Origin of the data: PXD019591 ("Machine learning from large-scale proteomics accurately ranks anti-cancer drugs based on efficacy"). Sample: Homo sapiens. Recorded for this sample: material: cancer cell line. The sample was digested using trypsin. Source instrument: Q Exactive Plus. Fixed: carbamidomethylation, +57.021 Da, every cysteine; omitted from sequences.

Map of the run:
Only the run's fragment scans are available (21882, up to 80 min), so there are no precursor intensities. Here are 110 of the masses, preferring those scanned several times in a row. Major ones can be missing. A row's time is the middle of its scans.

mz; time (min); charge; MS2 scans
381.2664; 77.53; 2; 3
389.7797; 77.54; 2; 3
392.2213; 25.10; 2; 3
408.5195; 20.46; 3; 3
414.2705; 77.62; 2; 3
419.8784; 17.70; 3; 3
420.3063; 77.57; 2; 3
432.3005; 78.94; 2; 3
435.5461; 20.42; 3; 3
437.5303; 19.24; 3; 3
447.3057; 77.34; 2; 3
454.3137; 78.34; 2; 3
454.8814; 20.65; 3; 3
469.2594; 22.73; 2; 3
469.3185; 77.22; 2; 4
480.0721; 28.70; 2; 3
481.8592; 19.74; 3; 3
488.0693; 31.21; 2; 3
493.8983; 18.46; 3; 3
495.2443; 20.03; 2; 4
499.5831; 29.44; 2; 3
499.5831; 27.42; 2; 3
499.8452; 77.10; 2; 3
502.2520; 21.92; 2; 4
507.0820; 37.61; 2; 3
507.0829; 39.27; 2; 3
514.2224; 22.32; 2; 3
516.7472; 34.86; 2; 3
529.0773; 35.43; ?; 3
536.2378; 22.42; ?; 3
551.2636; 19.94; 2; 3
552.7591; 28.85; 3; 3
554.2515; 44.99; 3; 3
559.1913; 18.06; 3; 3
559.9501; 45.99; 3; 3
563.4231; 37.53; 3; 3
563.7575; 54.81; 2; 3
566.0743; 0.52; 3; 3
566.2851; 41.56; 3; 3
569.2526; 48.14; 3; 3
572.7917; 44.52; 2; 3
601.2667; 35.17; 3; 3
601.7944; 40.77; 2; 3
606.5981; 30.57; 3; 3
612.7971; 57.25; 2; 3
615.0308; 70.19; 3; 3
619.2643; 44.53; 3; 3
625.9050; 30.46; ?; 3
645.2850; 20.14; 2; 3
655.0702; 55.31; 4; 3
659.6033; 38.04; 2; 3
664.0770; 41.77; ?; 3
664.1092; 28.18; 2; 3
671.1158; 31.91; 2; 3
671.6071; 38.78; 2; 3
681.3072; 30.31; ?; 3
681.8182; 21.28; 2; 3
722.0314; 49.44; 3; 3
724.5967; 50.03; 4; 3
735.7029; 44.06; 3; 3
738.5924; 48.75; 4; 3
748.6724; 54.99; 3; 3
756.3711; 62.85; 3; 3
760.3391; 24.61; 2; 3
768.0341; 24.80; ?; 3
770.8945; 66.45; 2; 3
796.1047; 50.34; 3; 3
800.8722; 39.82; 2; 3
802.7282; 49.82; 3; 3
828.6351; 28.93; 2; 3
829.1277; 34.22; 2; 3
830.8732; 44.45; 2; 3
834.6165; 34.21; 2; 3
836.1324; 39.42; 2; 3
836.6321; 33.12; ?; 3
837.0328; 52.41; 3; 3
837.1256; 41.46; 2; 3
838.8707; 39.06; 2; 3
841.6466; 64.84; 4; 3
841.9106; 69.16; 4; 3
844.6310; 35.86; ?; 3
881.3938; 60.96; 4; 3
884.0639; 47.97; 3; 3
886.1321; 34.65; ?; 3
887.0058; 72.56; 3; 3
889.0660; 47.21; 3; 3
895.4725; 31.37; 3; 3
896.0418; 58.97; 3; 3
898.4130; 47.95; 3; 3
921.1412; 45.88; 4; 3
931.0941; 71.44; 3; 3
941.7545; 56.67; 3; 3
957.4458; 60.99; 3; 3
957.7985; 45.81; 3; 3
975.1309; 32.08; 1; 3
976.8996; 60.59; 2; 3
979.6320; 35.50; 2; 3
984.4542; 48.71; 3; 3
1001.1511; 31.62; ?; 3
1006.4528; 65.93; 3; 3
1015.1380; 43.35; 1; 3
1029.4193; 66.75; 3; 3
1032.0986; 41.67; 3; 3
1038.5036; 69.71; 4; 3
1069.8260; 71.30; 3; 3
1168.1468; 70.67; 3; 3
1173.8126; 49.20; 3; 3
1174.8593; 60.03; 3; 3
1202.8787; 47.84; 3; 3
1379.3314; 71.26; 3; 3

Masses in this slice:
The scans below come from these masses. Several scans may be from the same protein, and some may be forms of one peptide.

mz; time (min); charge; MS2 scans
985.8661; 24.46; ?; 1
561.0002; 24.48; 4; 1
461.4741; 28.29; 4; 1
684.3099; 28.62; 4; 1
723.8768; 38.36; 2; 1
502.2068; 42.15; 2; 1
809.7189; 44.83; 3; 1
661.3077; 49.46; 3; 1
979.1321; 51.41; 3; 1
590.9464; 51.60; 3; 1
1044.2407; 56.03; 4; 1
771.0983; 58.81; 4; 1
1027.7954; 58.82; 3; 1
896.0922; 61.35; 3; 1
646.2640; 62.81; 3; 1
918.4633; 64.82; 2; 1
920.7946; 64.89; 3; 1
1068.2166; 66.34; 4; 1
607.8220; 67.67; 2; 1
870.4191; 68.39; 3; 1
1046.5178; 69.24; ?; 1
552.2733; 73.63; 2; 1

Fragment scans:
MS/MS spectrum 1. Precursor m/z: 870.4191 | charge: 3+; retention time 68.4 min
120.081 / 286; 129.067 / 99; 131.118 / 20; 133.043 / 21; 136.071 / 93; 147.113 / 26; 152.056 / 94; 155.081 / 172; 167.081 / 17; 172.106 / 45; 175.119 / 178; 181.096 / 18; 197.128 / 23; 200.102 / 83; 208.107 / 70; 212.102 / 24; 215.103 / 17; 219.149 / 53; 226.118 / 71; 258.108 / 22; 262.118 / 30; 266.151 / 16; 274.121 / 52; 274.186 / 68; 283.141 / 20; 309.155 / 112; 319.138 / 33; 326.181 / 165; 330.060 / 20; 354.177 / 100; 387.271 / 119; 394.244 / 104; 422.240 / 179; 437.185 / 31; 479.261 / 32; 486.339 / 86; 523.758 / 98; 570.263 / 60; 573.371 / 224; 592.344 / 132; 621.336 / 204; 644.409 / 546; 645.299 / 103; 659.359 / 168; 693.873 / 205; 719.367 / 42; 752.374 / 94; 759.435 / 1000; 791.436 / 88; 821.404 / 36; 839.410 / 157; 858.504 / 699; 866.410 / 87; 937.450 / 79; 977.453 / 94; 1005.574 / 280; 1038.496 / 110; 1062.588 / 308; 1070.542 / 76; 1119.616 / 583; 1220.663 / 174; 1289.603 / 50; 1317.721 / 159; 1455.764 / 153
Ion assignments:
y1	175.12
y2	274.19
y3	387.27
y4	486.34
y5	573.37
y6	644.41
y7	759.44
y8	858.50
y9	1005.57
y10	1062.59
y11	1119.62
y12	1220.66
y13	1317.72
y13²⁺	659.36
b2	129.07
b3	200.10
b5	354.18
b8	621.34
b10	791.44
b12	1038.50
y14-H3PO4²⁺	693.87
a3	172.11
a5	326.18
internal PG	155.08
internal GPG	212.10
internal VD	215.10
internal GAP	226.12
internal GGF	262.12
internal LC	274.12
internal GAPG	283.14
internal PGPG	309.16
internal PGPGL	422.24
internal PGPGLG	479.26
imm(F)	120.08
imm(C(cam))	133.04
Putative IDs:
* AGAPGPGLGLCSSS[Phospho]PTGGFVDASVLVR, probability 95%
From: E1A-binding protein p400 (EP400, Q96L91)

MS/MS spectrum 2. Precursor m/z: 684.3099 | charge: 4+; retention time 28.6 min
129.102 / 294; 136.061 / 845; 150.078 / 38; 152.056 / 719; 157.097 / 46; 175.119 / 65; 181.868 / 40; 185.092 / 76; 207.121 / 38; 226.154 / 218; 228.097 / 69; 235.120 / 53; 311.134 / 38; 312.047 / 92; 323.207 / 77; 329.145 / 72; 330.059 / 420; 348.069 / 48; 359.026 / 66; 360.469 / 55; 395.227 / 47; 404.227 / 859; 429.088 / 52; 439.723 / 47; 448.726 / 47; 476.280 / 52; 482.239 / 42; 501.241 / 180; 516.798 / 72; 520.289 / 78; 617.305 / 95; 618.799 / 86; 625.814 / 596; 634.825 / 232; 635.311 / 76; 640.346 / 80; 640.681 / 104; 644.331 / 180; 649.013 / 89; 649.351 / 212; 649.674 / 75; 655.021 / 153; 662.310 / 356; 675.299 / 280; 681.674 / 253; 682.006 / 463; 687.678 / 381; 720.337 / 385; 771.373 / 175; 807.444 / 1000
Ion assignments:
y1	175.12
y4	476.28
y7	807.44
y7²⁺	404.23
y9²⁺	516.80
y13³⁺	482.24
y14²⁺	771.37
y19³⁺	720.34
b3-H2O	228.10
b4-H2O	329.15
internal PPK	323.21
Putative IDs:
* GSTTNDPPKQS[Phospho]PGSTS[Phospho]PKPPHTLSR, probability 45%
* GSTTNDPPKQS[Phospho]PGS[Phospho]TSPKPPHTLSR, probability 15%
* GSTTNDPPKQS[Phospho]PGST[Phospho]SPKPPHTLSR, probability 10%
* GS[Phospho]TTNDPPKQSPGSTS[Phospho]PKPPHTLSR, probability 5%
Localization is not certain.
From: Ribosomal RNA-processing protein 8 (RRP8, O43159), if the peptide is right

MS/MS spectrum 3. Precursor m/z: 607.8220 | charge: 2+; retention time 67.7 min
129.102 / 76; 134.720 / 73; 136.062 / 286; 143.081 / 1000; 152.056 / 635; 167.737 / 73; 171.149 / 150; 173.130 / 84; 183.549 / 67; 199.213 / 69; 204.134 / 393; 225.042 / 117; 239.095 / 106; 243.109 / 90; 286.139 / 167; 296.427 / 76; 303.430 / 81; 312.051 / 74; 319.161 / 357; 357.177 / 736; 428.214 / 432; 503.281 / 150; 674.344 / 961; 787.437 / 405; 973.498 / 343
Ion assignments:
y2	204.13
y3	319.16
y5	503.28
y7	674.34
y8	787.44
y10	973.50
b1	143.08
b3	357.18
b4	428.21
y1-H2O	129.10
internal GNA	243.11
internal VDA	286.14
Putative IDs:
* [Carbamyl]-VVDALGNAIDGK, probability 90%
From: ATP synthase F(1) complex subunit alpha, mitochondrial (ATP5F1A, P25705)

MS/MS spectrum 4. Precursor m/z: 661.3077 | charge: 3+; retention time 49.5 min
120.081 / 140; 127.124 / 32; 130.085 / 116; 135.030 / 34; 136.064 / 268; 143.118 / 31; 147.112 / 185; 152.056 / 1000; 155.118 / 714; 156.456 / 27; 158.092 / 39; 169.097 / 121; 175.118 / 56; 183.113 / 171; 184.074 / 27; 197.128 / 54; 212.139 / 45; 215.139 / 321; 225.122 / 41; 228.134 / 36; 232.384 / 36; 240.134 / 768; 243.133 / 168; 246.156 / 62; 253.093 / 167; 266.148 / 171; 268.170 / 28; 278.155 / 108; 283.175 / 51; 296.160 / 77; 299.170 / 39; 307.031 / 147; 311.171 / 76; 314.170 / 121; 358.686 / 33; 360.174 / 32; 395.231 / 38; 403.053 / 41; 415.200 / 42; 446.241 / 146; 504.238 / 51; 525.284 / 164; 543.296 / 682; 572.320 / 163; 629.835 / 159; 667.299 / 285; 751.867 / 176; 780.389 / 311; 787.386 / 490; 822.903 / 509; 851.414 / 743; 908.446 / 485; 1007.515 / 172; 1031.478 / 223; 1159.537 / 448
Ion assignments:
y1	147.11
y2	278.16
y4	446.24
y5	543.30
y10²⁺	572.32
y11²⁺	629.84
y13²⁺	751.87
y14²⁺	787.39
y15²⁺	822.90
y16²⁺	851.41
y1-NH3	130.09
b2-H3PO4	183.11
b3-H3PO4	240.13
b4-H3PO4	311.17
a2	253.09
internal AP	169.10
internal APP	266.15
Putative IDs:
* S[Phospho]IGAAEDDRPYLAPPAMK, probability 99%
From: SH3 and multiple ankyrin repeat domains protein 1 (SHANK1, Q9Y566)

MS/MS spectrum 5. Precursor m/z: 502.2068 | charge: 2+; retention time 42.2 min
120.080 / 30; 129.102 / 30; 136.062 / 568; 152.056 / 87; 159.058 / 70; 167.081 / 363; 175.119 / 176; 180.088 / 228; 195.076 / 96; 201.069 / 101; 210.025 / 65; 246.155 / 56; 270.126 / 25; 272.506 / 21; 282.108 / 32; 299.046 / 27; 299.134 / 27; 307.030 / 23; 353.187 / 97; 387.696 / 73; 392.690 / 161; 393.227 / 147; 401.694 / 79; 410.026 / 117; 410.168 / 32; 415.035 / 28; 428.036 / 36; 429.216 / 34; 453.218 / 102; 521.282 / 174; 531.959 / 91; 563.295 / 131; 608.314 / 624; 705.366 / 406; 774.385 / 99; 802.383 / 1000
Ion assignments:
y1	175.12
y2	246.16
y3	393.23
y4	521.28
y5	608.31
y6	705.37
y6²⁺	353.19
b2	299.05
y7-H3PO4	774.39
y7-H3PO4²⁺	387.70
b2-H3PO4	201.07
precursor-H3PO4²⁺	453.22
imm(F)	120.08
Putative IDs:
* MS[Phospho]PSQFAR, probability 99%
From: Protein PAT1 homolog 1 (PATL1, Q86TB9)

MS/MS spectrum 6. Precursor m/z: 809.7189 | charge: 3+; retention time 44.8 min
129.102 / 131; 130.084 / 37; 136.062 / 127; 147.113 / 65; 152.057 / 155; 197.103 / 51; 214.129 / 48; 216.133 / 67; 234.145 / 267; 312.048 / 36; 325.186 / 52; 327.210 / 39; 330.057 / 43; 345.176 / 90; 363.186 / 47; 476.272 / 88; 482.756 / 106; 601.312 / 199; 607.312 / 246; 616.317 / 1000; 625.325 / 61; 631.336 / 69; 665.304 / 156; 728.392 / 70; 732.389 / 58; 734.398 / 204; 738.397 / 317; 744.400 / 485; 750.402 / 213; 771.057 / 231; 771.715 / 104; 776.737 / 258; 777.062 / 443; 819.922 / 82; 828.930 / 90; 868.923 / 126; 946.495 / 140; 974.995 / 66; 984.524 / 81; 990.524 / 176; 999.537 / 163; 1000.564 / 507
Ion assignments:
y1	147.11
y2	234.15
y3	363.19
y4	476.27
y9	1000.56
b2	214.13
b3	327.21
y1-H2O	129.10
y1-NH3	130.08
y2-H2O	216.13
y3-H2O	345.18
b2-NH3	197.10
b9-H3PO4²⁺	482.76
b12-H3PO4²⁺	665.30
precursor-H3PO4³⁺	777.06
internal LPN	325.19
Putative IDs:
* GRLPNNSS[Phospho]RPST[Phospho]PTINVLESK, probability 30%
* GRLPNNS[Phospho]SRPST[Phospho]PTINVLESK, probability 30%
* GRLPNNSS[Phospho]RPS[Phospho]TPTINVLESK, probability 15%
* GRLPNNS[Phospho]SRPS[Phospho]TPTINVLESK, probability 10%
Localization is not certain.
From: Histone-lysine N-methyltransferase EZH2 (EZH2, Q15910)

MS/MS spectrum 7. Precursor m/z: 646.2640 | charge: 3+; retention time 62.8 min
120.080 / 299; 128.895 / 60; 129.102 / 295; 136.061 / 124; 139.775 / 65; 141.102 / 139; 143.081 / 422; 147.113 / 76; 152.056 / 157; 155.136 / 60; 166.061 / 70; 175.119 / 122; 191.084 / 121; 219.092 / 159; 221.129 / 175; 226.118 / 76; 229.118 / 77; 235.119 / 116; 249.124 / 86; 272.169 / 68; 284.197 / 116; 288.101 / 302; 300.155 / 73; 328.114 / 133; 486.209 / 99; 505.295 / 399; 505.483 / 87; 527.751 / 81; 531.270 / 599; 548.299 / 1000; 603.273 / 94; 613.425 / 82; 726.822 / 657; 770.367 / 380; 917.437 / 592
Ion assignments:
y1	175.12
y6	770.37
y7	917.44
y8²⁺	527.75
y12²⁺	726.82
b3-H3PO4	288.10
internal PDD	328.11
imm(F)	120.08
Putative IDs:
* S[Phospho]MSVPDDAHFSMMVFR, probability 50%
* SMS[Phospho]VPDDAHFSMMVFR, probability 35%
Localization is not certain.
From: SH3 and multiple ankyrin repeat domains protein 1 (SHANK1, Q9Y566)

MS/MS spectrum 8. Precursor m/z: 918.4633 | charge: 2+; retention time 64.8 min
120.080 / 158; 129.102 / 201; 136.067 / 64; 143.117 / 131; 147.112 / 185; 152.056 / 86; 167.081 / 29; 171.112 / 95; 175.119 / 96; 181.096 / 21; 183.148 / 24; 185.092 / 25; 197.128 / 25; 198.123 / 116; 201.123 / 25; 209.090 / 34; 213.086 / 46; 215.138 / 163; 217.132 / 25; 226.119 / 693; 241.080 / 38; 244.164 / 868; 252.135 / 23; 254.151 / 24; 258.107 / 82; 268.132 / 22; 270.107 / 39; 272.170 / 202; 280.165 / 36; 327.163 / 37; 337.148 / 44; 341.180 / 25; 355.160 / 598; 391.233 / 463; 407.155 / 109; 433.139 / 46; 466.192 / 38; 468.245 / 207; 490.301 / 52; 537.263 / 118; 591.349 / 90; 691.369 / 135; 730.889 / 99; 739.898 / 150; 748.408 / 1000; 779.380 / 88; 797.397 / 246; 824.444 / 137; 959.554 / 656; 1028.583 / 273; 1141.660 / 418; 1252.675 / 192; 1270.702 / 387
Ion assignments:
y1	147.11
y2	244.16
y3	391.23
y4	490.30
y5	591.35
y9	959.55
y14²⁺	797.40
b4	468.25
y1-H2O	129.10
y10-H3PO4	1028.58
y11-H3PO4	1141.66
y12-H3PO4	1270.70
y14-H3PO4²⁺	748.41
a2	215.14
internal PQ-CO	198.12
internal LS	201.12
internal PQ	226.12
internal QE	258.11
internal EPQ-H2O	337.15
internal EPQ	355.16
imm(F)	120.08
Putative IDs:
* LEPQELS[Phospho]PLSATVFPK, probability 99%
From: GON-4-like protein (GON4L, Q3T8J9) (or a close relative)

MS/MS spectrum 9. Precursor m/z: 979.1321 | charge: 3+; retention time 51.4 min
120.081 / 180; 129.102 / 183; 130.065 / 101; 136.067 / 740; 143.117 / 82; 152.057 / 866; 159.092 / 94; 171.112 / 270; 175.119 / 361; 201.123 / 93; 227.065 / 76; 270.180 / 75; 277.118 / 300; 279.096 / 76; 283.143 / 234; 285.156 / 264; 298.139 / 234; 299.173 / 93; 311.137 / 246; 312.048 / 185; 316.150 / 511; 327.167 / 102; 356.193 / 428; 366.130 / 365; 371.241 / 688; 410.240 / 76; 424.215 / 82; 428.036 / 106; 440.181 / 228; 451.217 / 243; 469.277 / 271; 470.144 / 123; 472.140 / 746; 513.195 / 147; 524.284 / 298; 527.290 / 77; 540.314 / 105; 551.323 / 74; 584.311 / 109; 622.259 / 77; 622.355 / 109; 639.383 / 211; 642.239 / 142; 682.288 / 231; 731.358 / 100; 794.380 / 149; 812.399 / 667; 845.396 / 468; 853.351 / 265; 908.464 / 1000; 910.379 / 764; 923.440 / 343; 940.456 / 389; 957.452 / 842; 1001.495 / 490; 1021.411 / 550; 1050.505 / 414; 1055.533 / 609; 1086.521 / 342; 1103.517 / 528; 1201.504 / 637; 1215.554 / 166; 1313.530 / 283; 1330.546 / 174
Ion assignments:
y6	731.36
y8	845.40
y10	1055.53
b2	171.11
b3	270.18
b7	639.38
y1-H2O	129.10
y19-H3PO4²⁺	957.45
b7-NH3	622.36
a2	143.12
Putative IDs:
* VAVNALAVGEPGTAS[Phospho]KPAS[Phospho]PIGGPTQEEK, probability 75%
* VAVNALAVGEPGT[Phospho]ASKPAS[Phospho]PIGGPTQEEK, probability 10%
Localization is not certain.
From: E1A-binding protein p400 (EP400, Q96L91)

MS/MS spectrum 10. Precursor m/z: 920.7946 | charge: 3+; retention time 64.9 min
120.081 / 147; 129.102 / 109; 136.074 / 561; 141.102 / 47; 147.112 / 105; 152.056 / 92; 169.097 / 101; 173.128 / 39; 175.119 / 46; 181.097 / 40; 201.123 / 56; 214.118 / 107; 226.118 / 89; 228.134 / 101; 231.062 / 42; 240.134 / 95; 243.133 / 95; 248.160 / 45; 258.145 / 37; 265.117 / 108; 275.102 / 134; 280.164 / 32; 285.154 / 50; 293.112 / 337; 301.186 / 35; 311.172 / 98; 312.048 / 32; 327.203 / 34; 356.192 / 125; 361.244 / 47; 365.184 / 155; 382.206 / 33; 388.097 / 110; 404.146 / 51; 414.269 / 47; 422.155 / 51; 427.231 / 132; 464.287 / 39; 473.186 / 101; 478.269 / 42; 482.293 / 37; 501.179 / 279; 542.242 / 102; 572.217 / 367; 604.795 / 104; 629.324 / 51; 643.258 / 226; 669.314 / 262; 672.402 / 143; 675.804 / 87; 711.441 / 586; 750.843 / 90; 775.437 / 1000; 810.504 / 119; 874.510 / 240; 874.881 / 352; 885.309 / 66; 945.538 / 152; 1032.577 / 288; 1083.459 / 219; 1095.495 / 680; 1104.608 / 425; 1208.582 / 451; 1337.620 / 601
Ion assignments:
y1	147.11
y3	365.18
y4	478.27
y7	775.44
y8	874.51
y9	945.54
y10	1032.58
b10	1095.50
b11	1208.58
b11²⁺	604.80
b12	1337.62
b12²⁺	669.31
b13²⁺	750.84
y1-H2O	129.10
y3-CH4SO	301.19
y4-CH4SO	414.27
y7-CH4SO	711.44
y8-CH4SO	810.50
internal TV-CO	173.13
internal TV	201.12
internal DD	231.06
internal VSA-H2O	240.13
internal IE	243.13
internal VSA	258.15
internal EY-CO	265.12
internal EY-H2O	275.10
internal EY	293.11
internal EYE-H2O	404.15
internal EYE	422.16
internal PTVLA	482.29
imm(Y)	136.07
Putative IDs:
* VDIDDHTDLAIEYEVSAVPTVLAM[Oxidation]K, probability 90%
From: Thioredoxin, mitochondrial (TXN2, Q99757)

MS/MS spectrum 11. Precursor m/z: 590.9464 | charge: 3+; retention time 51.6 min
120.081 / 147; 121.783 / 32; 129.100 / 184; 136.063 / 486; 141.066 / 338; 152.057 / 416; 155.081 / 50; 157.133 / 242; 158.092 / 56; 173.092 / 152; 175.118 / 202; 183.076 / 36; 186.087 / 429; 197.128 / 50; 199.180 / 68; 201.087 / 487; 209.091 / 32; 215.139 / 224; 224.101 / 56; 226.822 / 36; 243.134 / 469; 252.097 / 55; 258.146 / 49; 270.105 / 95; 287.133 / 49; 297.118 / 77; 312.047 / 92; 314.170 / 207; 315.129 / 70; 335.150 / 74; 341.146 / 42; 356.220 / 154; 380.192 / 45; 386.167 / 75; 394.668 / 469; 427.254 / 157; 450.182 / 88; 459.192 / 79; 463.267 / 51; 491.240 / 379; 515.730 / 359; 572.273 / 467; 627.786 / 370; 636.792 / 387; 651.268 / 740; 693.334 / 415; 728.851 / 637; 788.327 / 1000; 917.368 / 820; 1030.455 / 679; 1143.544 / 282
Ion assignments: -
Putative IDs: unknown

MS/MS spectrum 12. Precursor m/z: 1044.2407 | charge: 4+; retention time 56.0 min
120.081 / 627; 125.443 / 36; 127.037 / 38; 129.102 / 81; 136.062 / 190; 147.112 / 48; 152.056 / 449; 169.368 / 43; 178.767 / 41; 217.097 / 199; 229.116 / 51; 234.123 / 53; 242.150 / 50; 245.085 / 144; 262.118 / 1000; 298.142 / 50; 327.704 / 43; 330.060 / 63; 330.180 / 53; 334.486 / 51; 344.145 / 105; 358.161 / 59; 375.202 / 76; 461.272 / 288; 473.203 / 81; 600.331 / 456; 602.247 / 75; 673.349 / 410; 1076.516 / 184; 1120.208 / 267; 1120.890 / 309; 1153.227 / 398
Ion assignments:
y1	147.11
y4	461.27
y6	673.35
b2	262.12
b3	375.20
y1-H2O	129.10
b4-NH3	473.20
b5-NH3	602.25
a2	234.12
internal ID	229.12
internal LQ	242.15
internal DEV	344.15
internal IDE	358.16
imm(F)	120.08
Putative IDs:
* FNIDEVLQEWEAEHGKEETNGPSNQKPVKS[Phospho]PDNSIK, probability 50%
* FNIDEVLQEWEAEHGKEETNGPS[Phospho]NQKPVKSPDNSIK, probability 5%
Localization is not certain.
From: REST corepressor 1 (RCOR1, Q9UKL0), if the peptide is right

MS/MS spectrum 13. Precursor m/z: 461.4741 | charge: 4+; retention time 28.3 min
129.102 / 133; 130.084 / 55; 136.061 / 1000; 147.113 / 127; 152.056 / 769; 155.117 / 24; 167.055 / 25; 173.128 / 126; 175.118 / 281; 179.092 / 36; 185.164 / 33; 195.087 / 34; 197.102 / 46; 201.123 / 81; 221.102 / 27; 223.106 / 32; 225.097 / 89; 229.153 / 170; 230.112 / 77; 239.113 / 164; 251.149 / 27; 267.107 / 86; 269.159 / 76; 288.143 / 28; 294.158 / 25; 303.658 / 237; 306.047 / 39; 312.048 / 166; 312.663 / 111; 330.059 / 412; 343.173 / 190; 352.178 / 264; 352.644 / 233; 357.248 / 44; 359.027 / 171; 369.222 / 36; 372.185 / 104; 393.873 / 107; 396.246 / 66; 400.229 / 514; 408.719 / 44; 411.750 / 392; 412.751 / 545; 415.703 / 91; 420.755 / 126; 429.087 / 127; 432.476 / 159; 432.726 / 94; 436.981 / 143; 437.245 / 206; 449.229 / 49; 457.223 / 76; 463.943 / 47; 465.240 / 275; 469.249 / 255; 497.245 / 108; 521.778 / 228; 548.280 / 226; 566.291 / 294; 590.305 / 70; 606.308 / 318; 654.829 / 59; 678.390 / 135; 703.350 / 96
Ion assignments:
y1	175.12
y3	400.23
y5²⁺	352.64
b2	239.11
b4	437.25
b5	566.29
b6	703.35
b6²⁺	352.18
b7²⁺	408.72
y4-H3PO4	469.25
y5-H3PO4	606.31
y5-H3PO4²⁺	303.66
y6-H3PO4²⁺	372.19
y7-H3PO4²⁺	415.70
y8-H3PO4²⁺	465.24
y9-H3PO4²⁺	521.78
y10-H3PO4²⁺	590.31
y11-H3PO4²⁺	654.83
b2-H2O	221.10
b5-H2O	548.28
b6-H2O²⁺	343.17
precursor-H3PO4⁴⁺	436.98
internal TV-CO	173.13
internal SH-CO	197.10
internal TV	201.12
internal SH	225.10
internal HL	251.15
internal EH	267.11
Putative IDs:
* HTVVEHLVSHHS[Phospho]PQR, probability 99%
From: Zinc finger protein 362 (ZNF362, Q5T0B9)

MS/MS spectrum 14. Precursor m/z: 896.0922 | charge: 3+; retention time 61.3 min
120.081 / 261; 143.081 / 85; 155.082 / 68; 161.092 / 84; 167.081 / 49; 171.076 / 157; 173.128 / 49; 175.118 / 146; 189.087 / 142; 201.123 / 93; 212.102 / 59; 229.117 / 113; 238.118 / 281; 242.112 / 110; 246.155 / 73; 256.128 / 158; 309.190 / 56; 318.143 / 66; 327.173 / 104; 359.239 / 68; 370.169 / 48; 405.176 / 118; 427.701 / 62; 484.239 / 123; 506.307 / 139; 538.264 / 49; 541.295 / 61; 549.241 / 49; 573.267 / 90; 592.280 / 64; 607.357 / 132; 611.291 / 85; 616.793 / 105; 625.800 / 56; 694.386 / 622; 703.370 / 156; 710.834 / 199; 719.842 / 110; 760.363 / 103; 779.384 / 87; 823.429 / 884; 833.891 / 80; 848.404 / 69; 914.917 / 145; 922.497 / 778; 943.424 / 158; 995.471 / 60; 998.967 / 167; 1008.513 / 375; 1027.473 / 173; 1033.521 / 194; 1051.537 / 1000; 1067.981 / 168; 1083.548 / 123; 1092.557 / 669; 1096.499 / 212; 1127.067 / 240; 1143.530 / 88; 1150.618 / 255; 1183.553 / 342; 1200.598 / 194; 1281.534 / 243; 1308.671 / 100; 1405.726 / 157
Ion assignments:
y1	175.12
y2	246.16
y3	359.24
y4	506.31
y5	607.36
y6	694.39
y7	823.43
y8	922.50
y9	1051.54
y10	1150.62
y12	1308.67
y13	1405.73
y13²⁺	703.37
y18²⁺	1008.51
y20²⁺	1092.56
b2	189.09
b11	1281.53
y9-H2O	1033.52
y20-H2O²⁺	1083.55
y21-H3PO4²⁺	1127.07
y22-H3PO4²⁺	1200.60
b2-H2O	171.08
b3-H2O	318.14
b4-H3PO4	405.18
b6-H3PO4	573.27
b11-H3PO4	1183.55
b11-H3PO4²⁺	592.28
b14-H3PO4²⁺	719.84
b16-H3PO4²⁺	833.89
a2	161.09
internal PG	155.08
internal TV-CO	173.13
internal TV	201.12
internal VE	229.12
internal PGT-H2O	238.12
internal PGT	256.13
internal PGTVE	484.24
internal PRPEM	611.29
imm(F)	120.08
Putative IDs:
* STFS[Phospho]PAPRPEMPGTVEVESTFLAR, probability 99%
From: PHD finger protein 3 (PHF3, Q92576)

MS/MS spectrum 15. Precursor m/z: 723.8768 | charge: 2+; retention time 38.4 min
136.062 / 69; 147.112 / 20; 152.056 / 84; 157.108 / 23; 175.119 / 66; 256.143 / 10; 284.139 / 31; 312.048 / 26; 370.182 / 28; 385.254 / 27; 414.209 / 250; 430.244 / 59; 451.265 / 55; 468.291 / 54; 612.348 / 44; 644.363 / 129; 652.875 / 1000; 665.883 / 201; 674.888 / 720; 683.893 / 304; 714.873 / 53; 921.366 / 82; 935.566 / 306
Ion assignments:
y1	175.12
y4	468.29
y6	612.35
y9	935.57
y1-H2O	157.11
y4-NH3	451.27
b4-H3PO4	414.21
precursor-H3PO4²⁺	674.89
precursor-H2O²⁺	714.87
Putative IDs:
* RSTS[Phospho]PIIGSPPVR, probability 75%
* RS[Phospho]TSPIIGSPPVR, probability 10%
Localization is not certain.
From: Protein PAT1 homolog 1 (PATL1, Q86TB9)

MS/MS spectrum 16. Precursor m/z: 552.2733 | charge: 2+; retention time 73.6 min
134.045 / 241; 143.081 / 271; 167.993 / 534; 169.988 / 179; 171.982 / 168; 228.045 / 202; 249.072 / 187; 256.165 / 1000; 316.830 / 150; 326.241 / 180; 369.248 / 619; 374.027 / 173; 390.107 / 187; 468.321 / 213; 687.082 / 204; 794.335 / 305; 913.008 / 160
Ion assignments:
y1	134.05
y2	249.07
b1	143.08
b2	256.17
b3	369.25
b4	468.32
internal LLV	326.24
internal CGGD	390.11
Putative IDs:
* [Carbamyl]-VLLVLCGGDD, probability 90%
From: Annexin A4 (ANXA4, P09525)

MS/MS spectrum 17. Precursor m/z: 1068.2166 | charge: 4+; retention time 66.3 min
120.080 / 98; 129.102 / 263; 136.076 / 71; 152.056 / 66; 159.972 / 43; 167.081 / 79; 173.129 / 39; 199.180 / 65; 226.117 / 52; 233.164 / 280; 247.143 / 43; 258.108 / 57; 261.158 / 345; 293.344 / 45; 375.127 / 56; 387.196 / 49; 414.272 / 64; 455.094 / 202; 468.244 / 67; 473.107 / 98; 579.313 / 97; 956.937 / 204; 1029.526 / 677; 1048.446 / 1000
Ion assignments:
y10	1029.53
y11²⁺	579.31
y17²⁺	956.94
b2	261.16
y1-H2O	129.10
a2	233.16
internal QE	258.11
imm(F)	120.08
imm(Y)	136.08
Putative IDs:
* FIVTLDGVPS[Phospho]PPGYMSDQEEDMCFEGMKPVNQTAASNK, probability 40%
* FIVTLDGVPSPPGYMS[Phospho]DQEEDMCFEGMKPVNQTAASNK, probability 10%
* FIVT[Phospho]LDGVPSPPGYMSDQEEDMCFEGMKPVNQTAASNK, probability 5%
* FIVTLDGVPSPPGY[Phospho]MSDQEEDMCFEGMKPVNQTAASNK, probability 5%
Localization is not certain.
From: Zinc finger CCCH domain-containing protein 14 (ZC3H14, Q6PJT7), if the peptide is right

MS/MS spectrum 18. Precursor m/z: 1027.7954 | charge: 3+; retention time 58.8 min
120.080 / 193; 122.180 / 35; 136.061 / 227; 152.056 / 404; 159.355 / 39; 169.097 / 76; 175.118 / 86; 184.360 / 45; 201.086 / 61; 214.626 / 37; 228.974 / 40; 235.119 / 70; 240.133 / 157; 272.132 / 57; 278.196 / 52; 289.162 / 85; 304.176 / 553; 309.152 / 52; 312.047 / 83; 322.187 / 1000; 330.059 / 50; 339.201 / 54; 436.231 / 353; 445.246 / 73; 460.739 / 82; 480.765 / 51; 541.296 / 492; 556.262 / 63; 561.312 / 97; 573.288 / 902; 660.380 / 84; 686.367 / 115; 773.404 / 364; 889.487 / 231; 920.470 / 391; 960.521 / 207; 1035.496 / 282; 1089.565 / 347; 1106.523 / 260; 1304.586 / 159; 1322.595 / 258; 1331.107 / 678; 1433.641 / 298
Ion assignments:
y1	175.12
y2	289.16
y3	436.23
y4	573.29
y5	686.37
y6	773.40
y7	920.47
y7²⁺	460.74
y8	1035.50
y9	1106.52
b3	322.19
b6	561.31
b7	660.38
b10	889.49
b10²⁺	445.25
b11	960.52
b11²⁺	480.77
b12	1089.57
y2-NH3	272.13
y4-NH3	556.26
y11-H3PO4	1304.59
y12-H3PO4	1433.64
b3-H2O	304.18
internal PA	169.10
internal AE	201.09
internal HP	235.12
internal PAA	240.13
internal PAAV	339.20
imm(F)	120.08
Putative IDs:
* ALHPAAVSAAAEFENAES[Phospho]EADFSIHFNR, probability 99%
From: Centrosomal protein of 170 kDa (CEP170, Q5SW79) (or a close relative)

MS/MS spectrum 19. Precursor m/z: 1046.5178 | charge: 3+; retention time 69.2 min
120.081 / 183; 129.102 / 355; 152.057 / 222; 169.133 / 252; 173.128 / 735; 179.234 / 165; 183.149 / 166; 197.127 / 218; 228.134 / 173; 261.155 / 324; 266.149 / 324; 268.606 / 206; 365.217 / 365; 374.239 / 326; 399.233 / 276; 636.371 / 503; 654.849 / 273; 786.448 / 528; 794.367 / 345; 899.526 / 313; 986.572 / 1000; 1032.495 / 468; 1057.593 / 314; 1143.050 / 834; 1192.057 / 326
Ion assignments:
y2	261.16
y3	374.24
y7	786.45
y8	899.53
y9	986.57
y10	1057.59
y1-H2O	129.10
a2	173.13
internal VP-CO	169.13
internal VP	197.13
internal IN	228.13
internal PPA	266.15
internal VPPA	365.22
imm(F)	120.08
Putative IDs:
* TVPPAVTGITFLSGGQS[Phospho]EEEASINLNAINK, probability 15%
* T[Phospho]VPPAVTGITFLSGGQSEEEASINLNAINK, probability 10%
* TVPPAVTGITFLS[Phospho]GGQSEEEASINLNAINK, probability 10%
* TVPPAVT[Phospho]GITFLSGGQSEEEASINLNAINK, probability 10%
Localization is not certain.
From: Fructose-bisphosphate aldolase A (ALDOA, P04075), if the peptide is right

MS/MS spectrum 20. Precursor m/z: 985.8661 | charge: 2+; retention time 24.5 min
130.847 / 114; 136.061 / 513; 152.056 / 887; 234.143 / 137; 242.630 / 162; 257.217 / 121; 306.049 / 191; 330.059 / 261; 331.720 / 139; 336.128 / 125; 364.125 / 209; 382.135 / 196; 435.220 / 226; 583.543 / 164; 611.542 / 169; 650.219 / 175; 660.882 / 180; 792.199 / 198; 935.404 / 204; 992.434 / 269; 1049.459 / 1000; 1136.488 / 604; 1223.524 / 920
Ion assignments:
y2	234.14
y4	435.22
y9	935.40
y10	992.43
y11	1049.46
y12	1136.49
y13	1223.52
b7-H3PO4	650.22
Putative IDs:
* M[Oxidation]SGGS[Phospho]TMSSGGGNTNNSNSK, probability 30%
* MS[Phospho]GGSTM[Oxidation]SSGGGNTNNSNSK, probability 25%
* M[Oxidation]S[Phospho]GGSTMSSGGGNTNNSNSK, probability 25%
* M[Oxidation]SGGST[Phospho]MSSGGGNTNNSNSK, probability 10%
Localization is not certain.
From: LIM domain-binding protein 1 (LDB1, Q86U70)

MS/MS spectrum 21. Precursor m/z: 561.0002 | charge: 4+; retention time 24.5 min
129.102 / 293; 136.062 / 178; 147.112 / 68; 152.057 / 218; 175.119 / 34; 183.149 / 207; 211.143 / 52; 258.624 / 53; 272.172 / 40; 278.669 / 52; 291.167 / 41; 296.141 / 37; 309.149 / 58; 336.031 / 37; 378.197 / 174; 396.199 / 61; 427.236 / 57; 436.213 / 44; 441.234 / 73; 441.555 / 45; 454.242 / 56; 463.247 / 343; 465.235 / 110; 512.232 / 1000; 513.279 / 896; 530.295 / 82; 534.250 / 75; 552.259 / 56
Ion assignments:
y1	147.11
y3	291.17
y4	378.20
y5	465.24
y6	552.26
y1-H2O	129.10
y6-H2O	534.25
Putative IDs:
* KPLTTSGFHHS[Phospho]EEGTSSSGSK, probability 20%
* KPLTTS[Phospho]GFHHSEEGTSSSGSK, probability 20%
* KPLTTSGFHHSEEGTS[Phospho]SSGSK, probability 10%
* KPLTT[Phospho]SGFHHSEEGTSSSGSK, probability 10%
Localization is not certain.
From: Centrosomal protein of 170 kDa (CEP170, Q5SW79), if the peptide is right

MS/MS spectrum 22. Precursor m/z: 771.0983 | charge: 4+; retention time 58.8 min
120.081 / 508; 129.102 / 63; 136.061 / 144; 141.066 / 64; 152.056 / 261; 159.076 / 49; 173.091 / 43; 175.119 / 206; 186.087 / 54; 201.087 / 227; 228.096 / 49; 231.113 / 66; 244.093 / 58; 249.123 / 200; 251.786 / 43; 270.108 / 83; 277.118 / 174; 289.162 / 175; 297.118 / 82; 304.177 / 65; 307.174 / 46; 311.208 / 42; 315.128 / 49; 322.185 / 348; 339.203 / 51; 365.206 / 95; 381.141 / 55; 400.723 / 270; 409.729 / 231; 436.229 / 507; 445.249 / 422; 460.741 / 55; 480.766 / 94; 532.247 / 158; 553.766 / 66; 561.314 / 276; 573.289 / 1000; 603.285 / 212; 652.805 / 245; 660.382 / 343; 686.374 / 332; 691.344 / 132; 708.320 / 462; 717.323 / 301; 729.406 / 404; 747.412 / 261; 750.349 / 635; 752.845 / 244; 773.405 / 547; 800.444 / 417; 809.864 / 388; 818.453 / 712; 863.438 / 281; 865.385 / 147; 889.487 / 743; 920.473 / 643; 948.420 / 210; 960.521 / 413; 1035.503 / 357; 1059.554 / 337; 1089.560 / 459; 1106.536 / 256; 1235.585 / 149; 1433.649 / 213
Same neutral mass as scan 18, in a different charge state and at about the same time. The peaks in common include that scan's y3, y4, y5, y6, y7, y7²⁺, y8 and y9.
Ion assignments:
y1	175.12
y2	289.16
y3	436.23
y4	573.29
y5	686.37
y6	773.41
y7	920.47
y7²⁺	460.74
y8	1035.50
y9	1106.54
y9²⁺	553.77
y10	1235.59
b3	322.19
b6	561.31
b7	660.38
b8	747.41
b9	818.45
b9²⁺	409.73
b10	889.49
b10²⁺	445.25
b11	960.52
b11²⁺	480.77
b12	1089.56
y11-H3PO4²⁺	652.81
y12-H3PO4	1433.65
y12-H3PO4²⁺	717.32
y13-H3PO4²⁺	752.85
y14-H3PO4²⁺	809.86
b3-H2O	304.18
b8-H2O	729.41
b8-H2O²⁺	365.21
b9-H2O	800.44
b9-H2O²⁺	400.72
internal SA-H2O	141.07
internal SA	159.08
internal AE-CO	173.09
internal NA	186.09
internal AE	201.09
internal EN	244.09
internal EF-CO	249.12
internal EF	277.12
internal ENA-H2O	297.12
internal ENA	315.13
internal PAAV	339.20
imm(F)	120.08
Putative IDs:
* ALHPAAVSAAAEFENAES[Phospho]EADFSIHFNR, probability 99%
From: Centrosomal protein of 170 kDa (CEP170, Q5SW79) (or a close relative)

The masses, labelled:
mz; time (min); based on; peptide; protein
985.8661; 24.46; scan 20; M[Oxidation]SGGS[Phospho]TMSSGGGNTNNSNSK (site uncertain); LDB1
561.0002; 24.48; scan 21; KPLTTSGFHHS[Phospho]EEGTSSSGSK (only a guess); CEP170, if the peptide is right
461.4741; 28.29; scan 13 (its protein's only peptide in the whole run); HTVVEHLVSHHS[Phospho]PQR; ZNF362 (rests on one peptide)
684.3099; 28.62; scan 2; GSTTNDPPKQS[Phospho]PGSTS[Phospho]PKPPHTLSR (only a guess); RRP8, if the peptide is right
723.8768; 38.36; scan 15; RSTS[Phospho]PIIGSPPVR (site uncertain); PATL1
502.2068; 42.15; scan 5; MS[Phospho]PSQFAR; PATL1
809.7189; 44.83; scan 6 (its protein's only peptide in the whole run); GRLPNNSS[Phospho]RPST[Phospho]PTINVLESK (site uncertain); EZH2 (rests on one peptide)
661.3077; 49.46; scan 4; S[Phospho]IGAAEDDRPYLAPPAMK; SHANK1
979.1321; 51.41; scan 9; VAVNALAVGEPGTAS[Phospho]KPAS[Phospho]PIGGPTQEEK (site uncertain); EP400
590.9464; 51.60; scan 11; unknown; -
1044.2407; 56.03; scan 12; FNIDEVLQEWEAEHGKEETNGPSNQKPVKS[Phospho]PDNSIK (only a guess); RCOR1, if the peptide is right
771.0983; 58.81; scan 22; ALHPAAVSAAAEFENAES[Phospho]EADFSIHFNR; CEP170 (or a close relative)
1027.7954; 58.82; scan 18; ALHPAAVSAAAEFENAES[Phospho]EADFSIHFNR; CEP170 (or a close relative)
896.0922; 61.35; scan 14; STFS[Phospho]PAPRPEMPGTVEVESTFLAR; PHF3
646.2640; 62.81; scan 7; S[Phospho]MSVPDDAHFSMMVFR (site uncertain); SHANK1
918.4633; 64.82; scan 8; LEPQELS[Phospho]PLSATVFPK; GON4L (or a close relative)
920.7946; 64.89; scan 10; VDIDDHTDLAIEYEVSAVPTVLAM[Oxidation]K; TXN2
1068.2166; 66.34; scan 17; FIVTLDGVPS[Phospho]PPGYMSDQEEDMCFEGMKPVNQTAASNK (only a guess); ZC3H14, if the peptide is right
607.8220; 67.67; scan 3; [Carbamyl]-VVDALGNAIDGK; ATP5F1A
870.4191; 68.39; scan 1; AGAPGPGLGLCSSS[Phospho]PTGGFVDASVLVR; EP400
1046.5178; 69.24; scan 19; TVPPAVTGITFLSGGQS[Phospho]EEEASINLNAINK (only a guess); ALDOA, if the peptide is right
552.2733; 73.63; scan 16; [Carbamyl]-VLLVLCGGDD; ANXA4

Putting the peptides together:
- Scans 1 and 9: 2 peptides of E1A-binding protein p400 (EP400, Q96L91). These scans cover residues 152-178 and 1714-1742 of its 3159 residues.
- Scans 4 and 7: 2 peptides of SH3 and multiple ankyrin repeat domains protein 1 (SHANK1, Q9Y566). These scans cover residues 61-76 and 890-907 of its 2161 residues.
- Scans 5 and 15: 2 peptides of Protein PAT1 homolog 1 (PATL1, Q86TB9). These scans cover residues 176-188 and 277-284 of its 770 residues.